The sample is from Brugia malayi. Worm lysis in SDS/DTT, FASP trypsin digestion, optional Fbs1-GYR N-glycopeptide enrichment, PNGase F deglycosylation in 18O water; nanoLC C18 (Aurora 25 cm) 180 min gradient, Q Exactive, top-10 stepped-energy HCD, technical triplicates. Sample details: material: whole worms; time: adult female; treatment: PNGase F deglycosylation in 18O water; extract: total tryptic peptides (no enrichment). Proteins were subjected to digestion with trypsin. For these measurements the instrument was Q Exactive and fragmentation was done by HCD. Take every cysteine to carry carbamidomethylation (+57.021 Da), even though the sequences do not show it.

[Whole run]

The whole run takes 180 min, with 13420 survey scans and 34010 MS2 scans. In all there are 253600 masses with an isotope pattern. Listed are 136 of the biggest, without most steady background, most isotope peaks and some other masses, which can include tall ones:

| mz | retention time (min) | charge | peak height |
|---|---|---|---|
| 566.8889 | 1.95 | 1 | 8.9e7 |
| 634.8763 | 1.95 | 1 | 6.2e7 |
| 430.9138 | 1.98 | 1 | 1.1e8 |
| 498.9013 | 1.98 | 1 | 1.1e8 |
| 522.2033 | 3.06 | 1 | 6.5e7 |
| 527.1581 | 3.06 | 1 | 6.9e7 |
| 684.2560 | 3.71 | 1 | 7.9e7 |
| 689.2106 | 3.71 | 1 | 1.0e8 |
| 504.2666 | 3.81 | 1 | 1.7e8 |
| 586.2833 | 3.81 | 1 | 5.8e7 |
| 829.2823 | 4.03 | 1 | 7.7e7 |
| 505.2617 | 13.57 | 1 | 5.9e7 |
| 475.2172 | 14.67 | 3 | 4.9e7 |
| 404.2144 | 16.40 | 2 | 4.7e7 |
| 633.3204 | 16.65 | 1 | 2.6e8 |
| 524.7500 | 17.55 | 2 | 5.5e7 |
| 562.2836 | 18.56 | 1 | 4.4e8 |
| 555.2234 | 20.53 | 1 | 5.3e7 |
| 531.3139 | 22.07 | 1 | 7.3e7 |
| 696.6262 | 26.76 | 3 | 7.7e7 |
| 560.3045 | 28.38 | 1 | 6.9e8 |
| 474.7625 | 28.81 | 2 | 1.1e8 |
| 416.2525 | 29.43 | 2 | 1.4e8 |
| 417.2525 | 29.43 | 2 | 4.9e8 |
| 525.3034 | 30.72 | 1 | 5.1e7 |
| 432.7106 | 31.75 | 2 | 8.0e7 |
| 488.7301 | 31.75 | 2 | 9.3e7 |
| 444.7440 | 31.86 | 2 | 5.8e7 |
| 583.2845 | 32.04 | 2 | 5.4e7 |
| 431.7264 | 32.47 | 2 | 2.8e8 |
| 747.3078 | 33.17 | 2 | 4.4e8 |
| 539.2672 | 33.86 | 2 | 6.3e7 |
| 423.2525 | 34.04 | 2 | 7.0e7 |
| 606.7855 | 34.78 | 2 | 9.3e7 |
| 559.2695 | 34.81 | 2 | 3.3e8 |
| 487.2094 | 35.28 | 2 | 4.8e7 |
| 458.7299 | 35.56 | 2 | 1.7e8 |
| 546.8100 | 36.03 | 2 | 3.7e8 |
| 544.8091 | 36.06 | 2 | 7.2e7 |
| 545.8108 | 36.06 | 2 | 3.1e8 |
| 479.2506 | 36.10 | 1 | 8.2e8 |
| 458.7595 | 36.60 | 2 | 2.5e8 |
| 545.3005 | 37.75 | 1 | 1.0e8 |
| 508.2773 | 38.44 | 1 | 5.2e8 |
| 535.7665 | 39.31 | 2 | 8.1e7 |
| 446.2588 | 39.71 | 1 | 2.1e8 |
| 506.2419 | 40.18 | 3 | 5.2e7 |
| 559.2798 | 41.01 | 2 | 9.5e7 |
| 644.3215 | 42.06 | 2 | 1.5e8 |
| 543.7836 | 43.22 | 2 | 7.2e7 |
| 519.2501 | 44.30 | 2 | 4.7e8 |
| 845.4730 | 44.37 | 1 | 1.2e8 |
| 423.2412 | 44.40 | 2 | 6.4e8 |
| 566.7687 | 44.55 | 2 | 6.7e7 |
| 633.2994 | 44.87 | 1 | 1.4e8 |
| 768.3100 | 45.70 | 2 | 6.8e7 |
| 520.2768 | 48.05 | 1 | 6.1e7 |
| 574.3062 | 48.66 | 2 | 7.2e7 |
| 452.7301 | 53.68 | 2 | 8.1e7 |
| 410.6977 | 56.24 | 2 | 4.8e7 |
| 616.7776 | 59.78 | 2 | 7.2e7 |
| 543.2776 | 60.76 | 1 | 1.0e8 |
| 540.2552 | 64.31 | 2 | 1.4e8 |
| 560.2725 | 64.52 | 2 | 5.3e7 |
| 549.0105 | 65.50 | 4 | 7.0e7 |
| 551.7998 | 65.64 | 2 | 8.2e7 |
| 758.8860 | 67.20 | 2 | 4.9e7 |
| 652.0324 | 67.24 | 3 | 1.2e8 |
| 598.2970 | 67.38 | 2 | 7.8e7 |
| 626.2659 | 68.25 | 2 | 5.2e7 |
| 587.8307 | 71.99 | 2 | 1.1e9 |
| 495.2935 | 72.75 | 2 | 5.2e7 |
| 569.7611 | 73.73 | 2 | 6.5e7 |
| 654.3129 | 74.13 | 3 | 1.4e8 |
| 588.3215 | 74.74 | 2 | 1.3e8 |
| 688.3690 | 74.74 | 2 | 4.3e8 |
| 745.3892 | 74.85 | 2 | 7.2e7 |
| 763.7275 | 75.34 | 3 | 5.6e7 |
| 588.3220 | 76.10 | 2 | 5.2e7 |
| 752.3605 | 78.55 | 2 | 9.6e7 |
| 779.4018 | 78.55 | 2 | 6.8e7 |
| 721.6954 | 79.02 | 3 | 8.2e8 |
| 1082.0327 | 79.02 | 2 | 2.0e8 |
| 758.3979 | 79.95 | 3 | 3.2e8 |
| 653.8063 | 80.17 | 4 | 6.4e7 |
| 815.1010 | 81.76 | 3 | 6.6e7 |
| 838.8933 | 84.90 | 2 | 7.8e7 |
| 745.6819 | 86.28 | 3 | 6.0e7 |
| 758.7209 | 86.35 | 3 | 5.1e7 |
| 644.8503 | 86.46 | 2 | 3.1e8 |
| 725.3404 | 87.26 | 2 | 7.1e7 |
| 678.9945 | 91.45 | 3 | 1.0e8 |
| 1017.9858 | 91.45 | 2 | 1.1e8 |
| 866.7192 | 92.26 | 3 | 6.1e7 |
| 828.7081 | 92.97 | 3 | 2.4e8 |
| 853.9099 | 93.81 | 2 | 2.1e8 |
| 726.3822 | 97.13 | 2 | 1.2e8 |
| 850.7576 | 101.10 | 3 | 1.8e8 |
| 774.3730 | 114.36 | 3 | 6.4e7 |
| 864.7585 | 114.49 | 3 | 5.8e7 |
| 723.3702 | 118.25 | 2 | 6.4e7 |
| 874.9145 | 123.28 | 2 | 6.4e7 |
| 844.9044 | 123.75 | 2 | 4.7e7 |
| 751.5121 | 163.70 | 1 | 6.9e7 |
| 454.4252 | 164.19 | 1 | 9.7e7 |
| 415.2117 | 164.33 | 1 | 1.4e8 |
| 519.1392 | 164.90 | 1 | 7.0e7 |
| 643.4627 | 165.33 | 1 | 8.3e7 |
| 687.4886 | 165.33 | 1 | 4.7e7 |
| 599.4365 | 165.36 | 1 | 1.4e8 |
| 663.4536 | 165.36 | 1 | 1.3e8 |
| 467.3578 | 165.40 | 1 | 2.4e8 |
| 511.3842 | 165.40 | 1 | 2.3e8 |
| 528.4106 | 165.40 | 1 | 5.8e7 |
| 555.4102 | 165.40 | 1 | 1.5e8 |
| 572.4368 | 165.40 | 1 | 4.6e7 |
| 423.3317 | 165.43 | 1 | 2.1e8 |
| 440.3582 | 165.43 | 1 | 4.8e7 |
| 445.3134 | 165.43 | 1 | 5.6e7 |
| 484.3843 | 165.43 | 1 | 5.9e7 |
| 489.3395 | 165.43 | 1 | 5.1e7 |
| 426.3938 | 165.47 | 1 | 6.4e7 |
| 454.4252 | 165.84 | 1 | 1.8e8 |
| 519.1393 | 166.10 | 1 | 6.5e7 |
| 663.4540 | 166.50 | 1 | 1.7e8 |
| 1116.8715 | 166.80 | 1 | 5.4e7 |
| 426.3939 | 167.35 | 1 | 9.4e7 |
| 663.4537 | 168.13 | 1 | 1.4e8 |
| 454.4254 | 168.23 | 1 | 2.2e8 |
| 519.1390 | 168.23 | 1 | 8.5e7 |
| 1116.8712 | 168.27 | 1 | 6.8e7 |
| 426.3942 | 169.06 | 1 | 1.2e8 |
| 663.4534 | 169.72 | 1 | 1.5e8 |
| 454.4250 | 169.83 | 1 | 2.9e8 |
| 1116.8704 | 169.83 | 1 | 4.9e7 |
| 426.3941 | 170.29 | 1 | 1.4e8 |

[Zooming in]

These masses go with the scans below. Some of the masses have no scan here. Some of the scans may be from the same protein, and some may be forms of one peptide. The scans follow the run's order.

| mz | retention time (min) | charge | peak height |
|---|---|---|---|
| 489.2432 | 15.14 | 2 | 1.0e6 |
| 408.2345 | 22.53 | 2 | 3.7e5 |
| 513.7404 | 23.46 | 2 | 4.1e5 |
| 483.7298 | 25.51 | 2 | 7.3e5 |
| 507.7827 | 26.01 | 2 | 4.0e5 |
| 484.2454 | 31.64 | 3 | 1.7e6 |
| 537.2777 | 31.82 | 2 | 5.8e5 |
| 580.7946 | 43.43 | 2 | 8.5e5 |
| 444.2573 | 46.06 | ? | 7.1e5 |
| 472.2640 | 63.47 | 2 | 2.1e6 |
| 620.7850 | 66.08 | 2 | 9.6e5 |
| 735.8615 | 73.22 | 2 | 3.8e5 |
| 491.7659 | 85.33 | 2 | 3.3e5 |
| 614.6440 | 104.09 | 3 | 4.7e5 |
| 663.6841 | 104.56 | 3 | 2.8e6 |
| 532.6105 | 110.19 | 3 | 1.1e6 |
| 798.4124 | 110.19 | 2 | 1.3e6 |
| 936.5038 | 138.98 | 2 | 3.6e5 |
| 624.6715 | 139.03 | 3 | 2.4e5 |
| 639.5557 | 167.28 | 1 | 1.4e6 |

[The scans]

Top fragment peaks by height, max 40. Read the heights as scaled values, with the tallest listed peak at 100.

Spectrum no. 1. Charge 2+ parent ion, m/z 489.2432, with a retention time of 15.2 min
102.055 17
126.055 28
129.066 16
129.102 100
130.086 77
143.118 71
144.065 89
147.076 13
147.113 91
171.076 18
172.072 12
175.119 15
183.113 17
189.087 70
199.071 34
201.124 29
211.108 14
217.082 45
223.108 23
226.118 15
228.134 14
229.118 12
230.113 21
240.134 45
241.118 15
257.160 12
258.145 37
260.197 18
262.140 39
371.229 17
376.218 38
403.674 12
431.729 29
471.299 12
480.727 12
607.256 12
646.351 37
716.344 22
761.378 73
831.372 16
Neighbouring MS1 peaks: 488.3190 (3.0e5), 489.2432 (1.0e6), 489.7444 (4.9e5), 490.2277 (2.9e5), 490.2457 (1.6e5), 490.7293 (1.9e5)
Peaks accounted for: [(102.055, "Imm-E"), (129.102, "y1-H2O"), (130.086, "y1-NH3"), (147.113, "y1"), (240.134, "b2-H2O"), (241.118, "b2-NH3"), (258.145, "b2"), (262.140, "y2"), (371.229, "b3"), (480.727, "p-NH3++"), (607.256, "y5"), (716.344, "b6"), (831.372, "b7")]
Likeliest peptide: KELTDEDK (confidence 0.95)
From: BMA-LST-3, isoform c (Bma-lst-3, A0A1U7F2L8)

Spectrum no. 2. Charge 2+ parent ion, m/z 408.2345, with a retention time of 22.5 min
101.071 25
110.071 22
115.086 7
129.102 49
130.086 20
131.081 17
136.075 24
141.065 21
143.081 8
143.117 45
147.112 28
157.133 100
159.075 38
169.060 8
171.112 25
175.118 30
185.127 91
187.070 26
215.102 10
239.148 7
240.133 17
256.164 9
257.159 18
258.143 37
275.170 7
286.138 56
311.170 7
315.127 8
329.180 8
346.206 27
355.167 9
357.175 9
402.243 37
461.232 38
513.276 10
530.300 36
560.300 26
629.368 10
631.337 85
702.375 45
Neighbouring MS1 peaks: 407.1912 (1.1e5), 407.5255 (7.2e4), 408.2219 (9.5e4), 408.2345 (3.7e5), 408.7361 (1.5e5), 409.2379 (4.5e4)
Peaks accounted for: [(101.071, "Imm-Q"), (115.086, "AA-CO internal"), (129.102, "y1-H2O"), (130.086, "y1-NH3"), (143.081, "AA internal"), (143.117, "AV-CO internal"), (147.112, "y1"), (157.133, "a2"), (159.075, "DA-CO internal"), (171.112, "AV internal"), (185.127, "b2"), (187.070, "DA internal"), (215.102, "VD internal"), (256.164, "b3"), (257.159, "y2-H2O"), (258.143, "y2-NH3"), (275.170, "y2"), (286.138, "AVD internal"), (315.127, "DAQ internal"), (329.180, "y3-NH3"), (346.206, "y3"), (357.175, "AAVD internal"), (461.232, "y4"), (560.300, "y5"), (631.337, "y6"), (702.375, "y7")]
Likeliest peptide: LAAVDAQK (confidence 0.99)
From: BMA-LST-3, isoform c (Bma-lst-3, A0A1U7F2L8)

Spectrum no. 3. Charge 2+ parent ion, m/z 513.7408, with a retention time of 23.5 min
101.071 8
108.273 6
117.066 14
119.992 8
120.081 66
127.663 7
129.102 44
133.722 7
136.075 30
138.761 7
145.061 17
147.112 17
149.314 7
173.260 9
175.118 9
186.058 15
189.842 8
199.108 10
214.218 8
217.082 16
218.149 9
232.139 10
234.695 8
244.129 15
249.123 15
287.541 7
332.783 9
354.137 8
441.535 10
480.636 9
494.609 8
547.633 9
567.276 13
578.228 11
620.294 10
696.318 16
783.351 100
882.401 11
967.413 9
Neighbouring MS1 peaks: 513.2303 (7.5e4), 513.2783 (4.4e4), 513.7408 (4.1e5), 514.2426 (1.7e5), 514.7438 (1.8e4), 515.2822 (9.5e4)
Peaks accounted for: [(117.066, "a2"), (129.102, "y1-H2O"), (136.075, "Imm-Y"), (145.061, "b2"), (147.112, "y1"), (218.149, "y2"), (244.129, "b3"), (567.276, "y5"), (696.318, "y6"), (783.351, "y7")]
Likeliest peptide: SGVSEGEYAK (confidence 0.99)
From: Bm5200, isoform b (Bm5200, A0A0J9XW21)

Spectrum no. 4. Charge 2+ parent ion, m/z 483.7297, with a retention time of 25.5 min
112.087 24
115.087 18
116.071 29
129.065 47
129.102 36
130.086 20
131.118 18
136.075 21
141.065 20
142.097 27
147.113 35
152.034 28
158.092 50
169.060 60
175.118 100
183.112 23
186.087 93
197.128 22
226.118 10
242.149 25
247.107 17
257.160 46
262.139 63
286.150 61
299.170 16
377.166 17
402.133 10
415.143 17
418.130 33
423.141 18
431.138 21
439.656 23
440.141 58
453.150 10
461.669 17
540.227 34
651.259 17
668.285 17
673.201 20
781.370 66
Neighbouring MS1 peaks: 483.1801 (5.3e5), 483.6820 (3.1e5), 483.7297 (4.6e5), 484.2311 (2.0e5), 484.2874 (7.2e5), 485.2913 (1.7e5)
Peaks accounted for: [(129.102, "y1-H2O"), (130.086, "y1-NH3"), (136.075, "Imm-Y"), (147.113, "y1"), (158.092, "a2"), (169.060, "b2-NH3"), (186.087, "b2"), (262.139, "y2"), (299.170, "b3"), (377.166, "y3"), (540.227, "y4"), (651.259, "y5-NH3"), (668.285, "y5"), (781.370, "y6")]
Likeliest peptide: GQLQYDDK (confidence 0.99)
From: Beta-lactamase domain-containing protein (Bm18095, A0A4E9F445)

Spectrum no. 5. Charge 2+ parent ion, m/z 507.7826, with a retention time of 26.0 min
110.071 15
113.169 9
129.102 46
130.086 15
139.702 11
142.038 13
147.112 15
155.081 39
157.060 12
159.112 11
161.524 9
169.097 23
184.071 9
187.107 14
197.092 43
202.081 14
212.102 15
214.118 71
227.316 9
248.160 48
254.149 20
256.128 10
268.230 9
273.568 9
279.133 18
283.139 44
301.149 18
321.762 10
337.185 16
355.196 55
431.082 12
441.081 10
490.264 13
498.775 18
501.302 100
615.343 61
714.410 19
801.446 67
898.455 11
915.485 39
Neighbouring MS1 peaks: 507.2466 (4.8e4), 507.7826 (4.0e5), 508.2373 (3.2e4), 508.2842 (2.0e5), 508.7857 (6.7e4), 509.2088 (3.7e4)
Peaks accounted for: [(129.102, "y1-H2O"), (130.086, "y1-NH3"), (147.112, "y1"), (155.081, "PG internal"), (159.112, "SV-CO internal"), (169.097, "SV-H2O internal"), (184.071, "NS-H2O internal"), (187.107, "SV internal"), (197.092, "b2-NH3"), (202.081, "NS internal"), (212.102, "NP internal"), (214.118, "b2"), (248.160, "y2"), (254.149, "PGV internal"), (283.139, "b3-H2O"), (301.149, "b3"), (355.196, "PGVT internal"), (498.775, "p-H2O++"), (501.302, "y5"), (615.343, "y6"), (714.410, "y7"), (801.446, "y8"), (898.455, "y9-NH3"), (915.485, "y9")]
Likeliest peptide: VNSVNPGVTK (confidence 0.99)
From: Bm5221 (Bm5221, A0A4E9FRR1)

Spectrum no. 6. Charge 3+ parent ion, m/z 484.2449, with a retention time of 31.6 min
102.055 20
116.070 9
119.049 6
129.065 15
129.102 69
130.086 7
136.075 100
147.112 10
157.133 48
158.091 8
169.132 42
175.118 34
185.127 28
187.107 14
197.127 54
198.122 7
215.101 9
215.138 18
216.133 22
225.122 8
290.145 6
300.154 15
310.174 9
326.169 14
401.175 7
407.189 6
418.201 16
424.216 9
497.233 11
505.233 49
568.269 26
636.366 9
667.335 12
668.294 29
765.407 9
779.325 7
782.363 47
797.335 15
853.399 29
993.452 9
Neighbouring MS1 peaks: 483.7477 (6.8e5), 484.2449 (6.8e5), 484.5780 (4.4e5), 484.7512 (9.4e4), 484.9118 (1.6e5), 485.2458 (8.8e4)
Peaks accounted for: [(102.055, "a1"), (136.075, "Imm-Y"), (158.091, "y1-NH3"), (169.132, "PV-CO internal"), (175.118, "y1"), (197.127, "PV internal"), (198.122, "SK-H2O internal"), (215.138, "a2"), (216.133, "SK internal"), (225.122, "b2-H2O"), (290.145, "y2"), (326.169, "PVE internal"), (401.175, "y3-NH3"), (418.201, "y3"), (497.233, "y8++"), (505.233, "y4"), (636.366, "b6-H2O"), (668.294, "y5"), (765.407, "b7-H2O"), (779.325, "y6-H2O"), (797.335, "y6"), (993.452, "y8")]
Likeliest peptide: EISKPVEYSQDR (confidence 0.99)
From: Beta-lactamase domain-containing protein (Bm18095, A0A4E9F445)
Likely co-fragmented peptide: IADVGSNYK (2+), giving y1 147.112, b2 185.127, b3 300.154, y2 310.174, y3 424.216, y5 568.269, y6 667.335, y7 782.363, y8 853.399

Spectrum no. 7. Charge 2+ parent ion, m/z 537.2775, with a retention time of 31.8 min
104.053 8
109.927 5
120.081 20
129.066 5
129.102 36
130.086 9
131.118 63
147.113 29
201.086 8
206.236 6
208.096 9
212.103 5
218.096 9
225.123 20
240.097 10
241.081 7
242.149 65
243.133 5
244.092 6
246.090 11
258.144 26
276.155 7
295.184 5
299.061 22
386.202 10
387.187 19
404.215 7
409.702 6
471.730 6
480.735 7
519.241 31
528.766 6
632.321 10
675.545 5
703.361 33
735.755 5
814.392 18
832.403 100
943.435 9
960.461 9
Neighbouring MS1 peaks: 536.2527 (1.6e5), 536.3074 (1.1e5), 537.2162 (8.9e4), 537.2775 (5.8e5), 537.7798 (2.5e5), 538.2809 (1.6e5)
Peaks accounted for: [(129.102, "y1-H2O"), (130.086, "y1-NH3"), (147.113, "y1"), (201.086, "EA internal"), (225.123, "b2-NH3"), (242.149, "b2"), (244.092, "DQ internal"), (258.144, "y2-H2O"), (276.155, "y2"), (386.202, "y3-H2O"), (387.187, "y3-NH3"), (404.215, "y3"), (471.730, "y8-H2O++"), (480.735, "y8++"), (519.241, "y4"), (528.766, "p-NH3++"), (632.321, "y5"), (703.361, "y6"), (814.392, "y7-H2O"), (832.403, "y7"), (943.435, "y8-NH3"), (960.461, "y8")]
Likeliest peptide: LQEALDQEK (confidence 0.99)
From: BMA-LST-3, isoform c (Bma-lst-3, A0A1U7F2L8)

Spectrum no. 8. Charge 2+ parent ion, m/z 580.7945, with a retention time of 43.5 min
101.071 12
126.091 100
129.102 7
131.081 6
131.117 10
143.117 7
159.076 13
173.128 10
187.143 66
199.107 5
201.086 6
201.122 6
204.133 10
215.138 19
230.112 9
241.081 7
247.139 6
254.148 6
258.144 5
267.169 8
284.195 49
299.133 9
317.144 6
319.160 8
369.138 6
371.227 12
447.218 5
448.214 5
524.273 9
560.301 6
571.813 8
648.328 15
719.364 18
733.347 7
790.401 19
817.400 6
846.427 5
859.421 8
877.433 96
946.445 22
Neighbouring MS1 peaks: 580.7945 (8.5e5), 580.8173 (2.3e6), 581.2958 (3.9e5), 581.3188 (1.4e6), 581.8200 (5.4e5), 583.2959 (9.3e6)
Peaks accounted for: [(101.071, "Imm-Q"), (129.102, "y1-H2O"), (187.143, "a2"), (204.133, "y2"), (215.138, "b2"), (319.160, "y3"), (447.218, "y4"), (560.301, "y5"), (817.400, "y7"), (946.445, "y8")]
Likeliest peptide: TLEEQLQDGK (confidence 0.99)
From: Bm5221 (Bm5221, A0A4E9FRR1)

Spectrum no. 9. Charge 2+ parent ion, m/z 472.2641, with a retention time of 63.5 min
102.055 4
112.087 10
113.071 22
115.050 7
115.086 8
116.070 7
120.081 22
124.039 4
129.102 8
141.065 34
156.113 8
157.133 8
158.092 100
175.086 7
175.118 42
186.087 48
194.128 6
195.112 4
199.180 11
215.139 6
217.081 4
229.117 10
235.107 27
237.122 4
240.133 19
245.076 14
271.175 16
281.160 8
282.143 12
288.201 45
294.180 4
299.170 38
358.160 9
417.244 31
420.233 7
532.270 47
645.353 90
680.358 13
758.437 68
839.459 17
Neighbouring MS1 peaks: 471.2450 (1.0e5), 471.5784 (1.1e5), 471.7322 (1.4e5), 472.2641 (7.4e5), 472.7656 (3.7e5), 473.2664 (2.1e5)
Peaks accounted for: [(129.102, "y1-H2O"), (158.092, "a2"), (186.087, "b2"), (217.081, "DT internal"), (229.117, "LD internal"), (271.175, "a3"), (281.160, "b3-H2O"), (282.143, "b3-NH3"), (299.170, "b3"), (645.353, "y6"), (758.437, "y7")]
Likeliest peptide: NALDTGKPK (confidence 0.70)
From: BMA-OCRL-1 (bma-ocrl-1.1, A0A0I9R385), if the peptide is right

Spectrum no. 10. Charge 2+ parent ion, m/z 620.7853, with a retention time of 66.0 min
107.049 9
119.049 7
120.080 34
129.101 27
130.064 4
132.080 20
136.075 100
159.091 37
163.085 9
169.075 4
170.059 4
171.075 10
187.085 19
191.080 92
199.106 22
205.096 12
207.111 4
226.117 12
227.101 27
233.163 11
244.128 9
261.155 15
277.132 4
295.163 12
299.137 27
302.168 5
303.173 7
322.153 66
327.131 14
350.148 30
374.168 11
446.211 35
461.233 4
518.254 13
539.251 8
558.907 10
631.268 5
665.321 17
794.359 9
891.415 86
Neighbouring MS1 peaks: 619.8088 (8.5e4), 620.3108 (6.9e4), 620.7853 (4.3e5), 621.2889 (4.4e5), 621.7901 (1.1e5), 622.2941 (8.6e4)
Peaks accounted for: [(120.080, "Imm-F"), (129.101, "y1-H2O"), (136.075, "Imm-Y"), (159.091, "Imm-W"), (199.106, "PE-CO internal"), (205.096, "FG internal"), (227.101, "PE internal"), (244.128, "y2-NH3"), (261.155, "y2"), (322.153, "a2"), (350.148, "b2"), (374.168, "PEF internal"), (446.211, "y8++"), (461.233, "y4"), (518.254, "y5"), (539.251, "y9++"), (631.268, "PEFGAE internal"), (665.321, "y6"), (794.359, "y7"), (891.415, "y8")]
Likeliest peptide: YWPEFGAENK (confidence 0.99)
From: Beta-lactamase domain-containing protein (Bm18095, A0A4E9F445)

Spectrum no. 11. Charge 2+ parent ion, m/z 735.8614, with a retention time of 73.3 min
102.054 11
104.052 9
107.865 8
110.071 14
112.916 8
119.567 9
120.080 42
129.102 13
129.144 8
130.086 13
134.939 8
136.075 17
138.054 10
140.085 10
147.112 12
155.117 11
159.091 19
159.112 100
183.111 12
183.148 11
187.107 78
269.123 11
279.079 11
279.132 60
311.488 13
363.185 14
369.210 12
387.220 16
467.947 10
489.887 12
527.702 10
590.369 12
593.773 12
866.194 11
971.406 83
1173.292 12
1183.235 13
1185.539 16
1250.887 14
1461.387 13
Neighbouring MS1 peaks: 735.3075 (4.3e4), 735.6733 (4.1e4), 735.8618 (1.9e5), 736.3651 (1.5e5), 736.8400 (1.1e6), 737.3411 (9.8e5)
Peaks accounted for: [(102.054, "Imm-E"), (104.052, "Imm-M"), (120.080, "Imm-F"), (129.102, "y1-H2O"), (130.086, "y1-NH3"), (147.112, "y1"), (159.112, "a2"), (187.107, "b2"), (363.185, "y3"), (369.210, "b4-H2O"), (387.220, "b4"), (971.406, "y9"), (1185.539, "y11")]
Likeliest peptide: SVVTIGSFGMESEK (confidence 0.90)
From: Aa_trans domain-containing protein (Bm6349, A0A4E9FYA1)

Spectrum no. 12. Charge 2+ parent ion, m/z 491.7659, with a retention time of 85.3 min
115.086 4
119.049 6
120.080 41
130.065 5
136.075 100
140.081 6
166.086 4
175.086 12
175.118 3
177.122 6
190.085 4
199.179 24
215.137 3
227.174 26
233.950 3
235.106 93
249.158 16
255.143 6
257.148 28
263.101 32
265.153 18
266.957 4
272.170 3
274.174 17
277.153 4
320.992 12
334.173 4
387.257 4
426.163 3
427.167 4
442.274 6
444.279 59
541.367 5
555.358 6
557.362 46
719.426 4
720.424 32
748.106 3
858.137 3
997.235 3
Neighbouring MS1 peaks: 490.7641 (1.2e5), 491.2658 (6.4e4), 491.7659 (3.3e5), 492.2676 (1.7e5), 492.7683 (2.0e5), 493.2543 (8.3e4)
Peaks accounted for: [(120.080, "Imm-F"), (136.075, "Imm-Y"), (175.118, "y1"), (235.106, "a2"), (249.158, "YL-CO internal"), (255.143, "y2-NH3"), (263.101, "b2"), (272.170, "y2"), (277.153, "YL internal"), (334.173, "YLG internal"), (426.163, "b3"), (442.274, "y4"), (555.358, "y5")]
Likeliest peptide: DFYLGLPR at M+2 (confidence 0.70)
From: Beta-lactamase domain-containing protein (Bm18095, A0A4E9F445), if the peptide is right

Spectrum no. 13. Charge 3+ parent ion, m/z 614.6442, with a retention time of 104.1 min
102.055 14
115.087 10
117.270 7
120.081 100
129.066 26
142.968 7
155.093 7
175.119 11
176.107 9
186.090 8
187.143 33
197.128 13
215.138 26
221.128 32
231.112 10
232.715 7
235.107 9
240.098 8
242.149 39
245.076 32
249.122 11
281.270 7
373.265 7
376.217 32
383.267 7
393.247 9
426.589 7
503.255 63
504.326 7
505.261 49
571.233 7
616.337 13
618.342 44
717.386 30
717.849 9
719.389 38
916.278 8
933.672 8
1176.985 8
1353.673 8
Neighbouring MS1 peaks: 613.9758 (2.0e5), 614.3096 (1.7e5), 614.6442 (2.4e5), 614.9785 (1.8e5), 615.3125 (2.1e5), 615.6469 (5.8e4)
Peaks accounted for: [(102.055, "Imm-E"), (120.081, "Imm-F"), (129.066, "b2"), (175.119, "y1"), (242.149, "b3"), (503.255, "y4"), (616.337, "y5"), (717.386, "y6")]
Likeliest peptide: AGLFTFDEELTIEQAR at M+2 (confidence 0.90)
From: Beta-lactamase domain-containing protein (Bm18095, A0A4E9F445)

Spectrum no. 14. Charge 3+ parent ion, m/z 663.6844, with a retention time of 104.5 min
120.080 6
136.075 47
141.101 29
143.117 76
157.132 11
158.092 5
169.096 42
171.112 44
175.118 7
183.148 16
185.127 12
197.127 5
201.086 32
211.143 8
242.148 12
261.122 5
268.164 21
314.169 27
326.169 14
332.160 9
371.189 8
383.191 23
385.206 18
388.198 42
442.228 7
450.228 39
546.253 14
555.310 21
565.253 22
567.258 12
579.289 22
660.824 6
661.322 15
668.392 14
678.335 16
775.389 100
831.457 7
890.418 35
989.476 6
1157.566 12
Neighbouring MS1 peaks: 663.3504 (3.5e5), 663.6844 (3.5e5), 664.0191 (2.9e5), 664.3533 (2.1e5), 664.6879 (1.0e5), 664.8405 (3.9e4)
Peaks accounted for: no ion series assigned
Likeliest peptide: unidentified

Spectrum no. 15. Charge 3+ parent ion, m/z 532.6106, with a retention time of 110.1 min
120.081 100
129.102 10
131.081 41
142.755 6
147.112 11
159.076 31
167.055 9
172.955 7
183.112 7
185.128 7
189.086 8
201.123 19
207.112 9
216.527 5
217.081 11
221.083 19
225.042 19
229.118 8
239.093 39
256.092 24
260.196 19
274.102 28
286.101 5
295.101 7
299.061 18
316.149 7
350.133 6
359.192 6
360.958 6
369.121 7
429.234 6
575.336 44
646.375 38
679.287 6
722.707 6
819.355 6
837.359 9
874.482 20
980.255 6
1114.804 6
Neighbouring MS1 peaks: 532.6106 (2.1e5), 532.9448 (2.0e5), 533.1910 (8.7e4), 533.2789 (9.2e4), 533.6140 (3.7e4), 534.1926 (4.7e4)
Peaks accounted for: [(120.081, "Imm-F"), (129.102, "y1-H2O"), (131.081, "a2"), (147.112, "y1"), (159.076, "b2"), (183.112, "LS-H2O internal"), (185.128, "AL internal"), (189.086, "SE-CO internal"), (201.123, "LS internal"), (217.081, "SE internal"), (229.118, "DL internal"), (256.092, "ASD-H2O internal"), (260.196, "y2"), (274.102, "ASD internal"), (316.149, "SDI internal"), (350.133, "SFD internal"), (359.192, "b4"), (429.234, "y8-NH3++"), (575.336, "y5"), (646.375, "y6"), (819.355, "b8-H2O"), (837.359, "b8"), (874.482, "y8")]
Likeliest peptide: SALSESFDLASDIIK (confidence 0.99)
From: Beta-lactamase domain-containing protein (Bm18095, A0A4E9F445)

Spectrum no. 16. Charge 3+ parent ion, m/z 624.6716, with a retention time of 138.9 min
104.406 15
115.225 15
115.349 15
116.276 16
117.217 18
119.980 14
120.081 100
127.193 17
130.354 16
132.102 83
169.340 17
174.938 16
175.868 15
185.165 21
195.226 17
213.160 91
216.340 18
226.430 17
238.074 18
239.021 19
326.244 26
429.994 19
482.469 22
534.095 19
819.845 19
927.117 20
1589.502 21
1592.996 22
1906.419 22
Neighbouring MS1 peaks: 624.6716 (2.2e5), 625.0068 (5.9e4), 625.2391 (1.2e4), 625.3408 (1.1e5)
Peaks accounted for: [(120.081, "Imm-F"), (132.102, "y1"), (185.165, "a2"), (213.160, "b2"), (326.244, "b3")]
Likeliest peptide: IVLPSDEELQNFEIII (confidence 0.60)
From: NADH dehydrogenase [ubiquinone] 1 beta subcomplex subunit 11, mitochondrial (Bm4032, A0A0K0JCW4), if the peptide is right

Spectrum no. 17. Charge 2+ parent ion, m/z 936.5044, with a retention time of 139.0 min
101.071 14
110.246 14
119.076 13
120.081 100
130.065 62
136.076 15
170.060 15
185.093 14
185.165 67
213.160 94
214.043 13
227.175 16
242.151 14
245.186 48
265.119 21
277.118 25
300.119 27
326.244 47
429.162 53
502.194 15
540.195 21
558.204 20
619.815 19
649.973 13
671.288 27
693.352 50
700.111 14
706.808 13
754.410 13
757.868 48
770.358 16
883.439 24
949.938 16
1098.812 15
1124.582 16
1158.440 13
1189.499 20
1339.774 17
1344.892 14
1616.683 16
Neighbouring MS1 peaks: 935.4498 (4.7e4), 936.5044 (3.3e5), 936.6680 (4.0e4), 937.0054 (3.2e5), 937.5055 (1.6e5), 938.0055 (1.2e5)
Peaks accounted for: [(101.071, "Imm-Q"), (120.081, "Imm-F"), (185.165, "a2"), (213.160, "b2"), (227.175, "y2-H2O"), (245.186, "y2"), (300.119, "PSD internal"), (326.244, "b3"), (429.162, "PSDE internal"), (558.204, "PSDEE internal"), (671.288, "PSDEEL internal"), (883.439, "b8"), (1124.582, "b10")]
Likeliest peptide: IVLPSDEELQNFEIII (confidence 0.90)
From: NADH dehydrogenase [ubiquinone] 1 beta subcomplex subunit 11, mitochondrial (Bm4032, A0A0K0JCW4)

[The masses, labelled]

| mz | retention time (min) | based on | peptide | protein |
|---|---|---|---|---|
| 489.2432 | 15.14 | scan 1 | KELTDEDK | Bma-lst-3 |
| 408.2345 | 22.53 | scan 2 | LAAVDAQK | Bma-lst-3 |
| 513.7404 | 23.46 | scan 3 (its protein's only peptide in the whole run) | SGVSEGEYAK | Bm5200, isoform b (A0A0J9XW21) (rests on one peptide) |
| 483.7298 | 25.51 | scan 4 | GQLQYDDK | Beta-lactamase domain-containing protein (A0A4E9F445) |
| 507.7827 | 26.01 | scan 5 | VNSVNPGVTK | Bm5221 (A0A4E9FRR1) |
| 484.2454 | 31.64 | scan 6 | EISKPVEYSQDR | Beta-lactamase domain-containing protein (A0A4E9F445) |
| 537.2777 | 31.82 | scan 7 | LQEALDQEK | Bma-lst-3 |
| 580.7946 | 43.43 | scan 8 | TLEEQLQDGK | Bm5221 (A0A4E9FRR1) |
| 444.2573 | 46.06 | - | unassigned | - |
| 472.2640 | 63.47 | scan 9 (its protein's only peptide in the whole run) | NALDTGKPK (uncertain) | bma-ocrl-1.1, if the peptide is right (rests on one peptide) |
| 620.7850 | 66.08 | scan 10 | YWPEFGAENK | Beta-lactamase domain-containing protein (A0A4E9F445) |
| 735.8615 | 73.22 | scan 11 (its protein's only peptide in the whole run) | SVVTIGSFGMESEK | Aa_trans domain-containing protein (A0A4E9FYA1) (rests on one peptide) |
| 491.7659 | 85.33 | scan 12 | DFYLGLPR at M+2 (uncertain) | Beta-lactamase domain-containing protein (A0A4E9F445), if the peptide is right |
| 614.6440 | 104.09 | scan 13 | AGLFTFDEELTIEQAR at M+2 | Beta-lactamase domain-containing protein (A0A4E9F445) |
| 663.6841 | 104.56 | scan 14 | unassigned | - |
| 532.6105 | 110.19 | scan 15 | SALSESFDLASDIIK | Beta-lactamase domain-containing protein (A0A4E9F445) |
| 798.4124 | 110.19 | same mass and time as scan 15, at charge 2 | SALSESFDLASDIIK | Beta-lactamase domain-containing protein (A0A4E9F445) |
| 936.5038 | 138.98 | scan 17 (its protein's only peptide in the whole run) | IVLPSDEELQNFEIII | NADH dehydrogenase [ubiquinone] 1 beta subcomplex subunit 11, mitochondrial (A0A0K0JCW4) (rests on one peptide) |
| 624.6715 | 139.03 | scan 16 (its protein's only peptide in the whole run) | IVLPSDEELQNFEIII (uncertain) | NADH dehydrogenase [ubiquinone] 1 beta subcomplex subunit 11, mitochondrial (A0A0K0JCW4), if the peptide is right (rests on one peptide) |
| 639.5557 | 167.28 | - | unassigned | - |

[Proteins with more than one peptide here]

- Scans 1, 2 and 7: 3 peptides of BMA-LST-3, isoform c (Bma-lst-3, A0A1U7F2L8). These scans cover residues 556-563, 666-674 and 704-711 of its 1267 residues.
- Scans 4, 6, 10, 13 and 15: 5 peptides of Beta-lactamase domain-containing protein (Bm18095, A0A4E9F445). These scans cover residues 55-62, 66-75, 88-103, 277-288 and 346-360 of its 366 residues. Scan 12 may belong here too.
- Scans 5 and 8: 2 peptides of Bm5221 (Bm5221, A0A4E9FRR1). These scans cover residues 49-58 and 183-192 of its 1439 residues.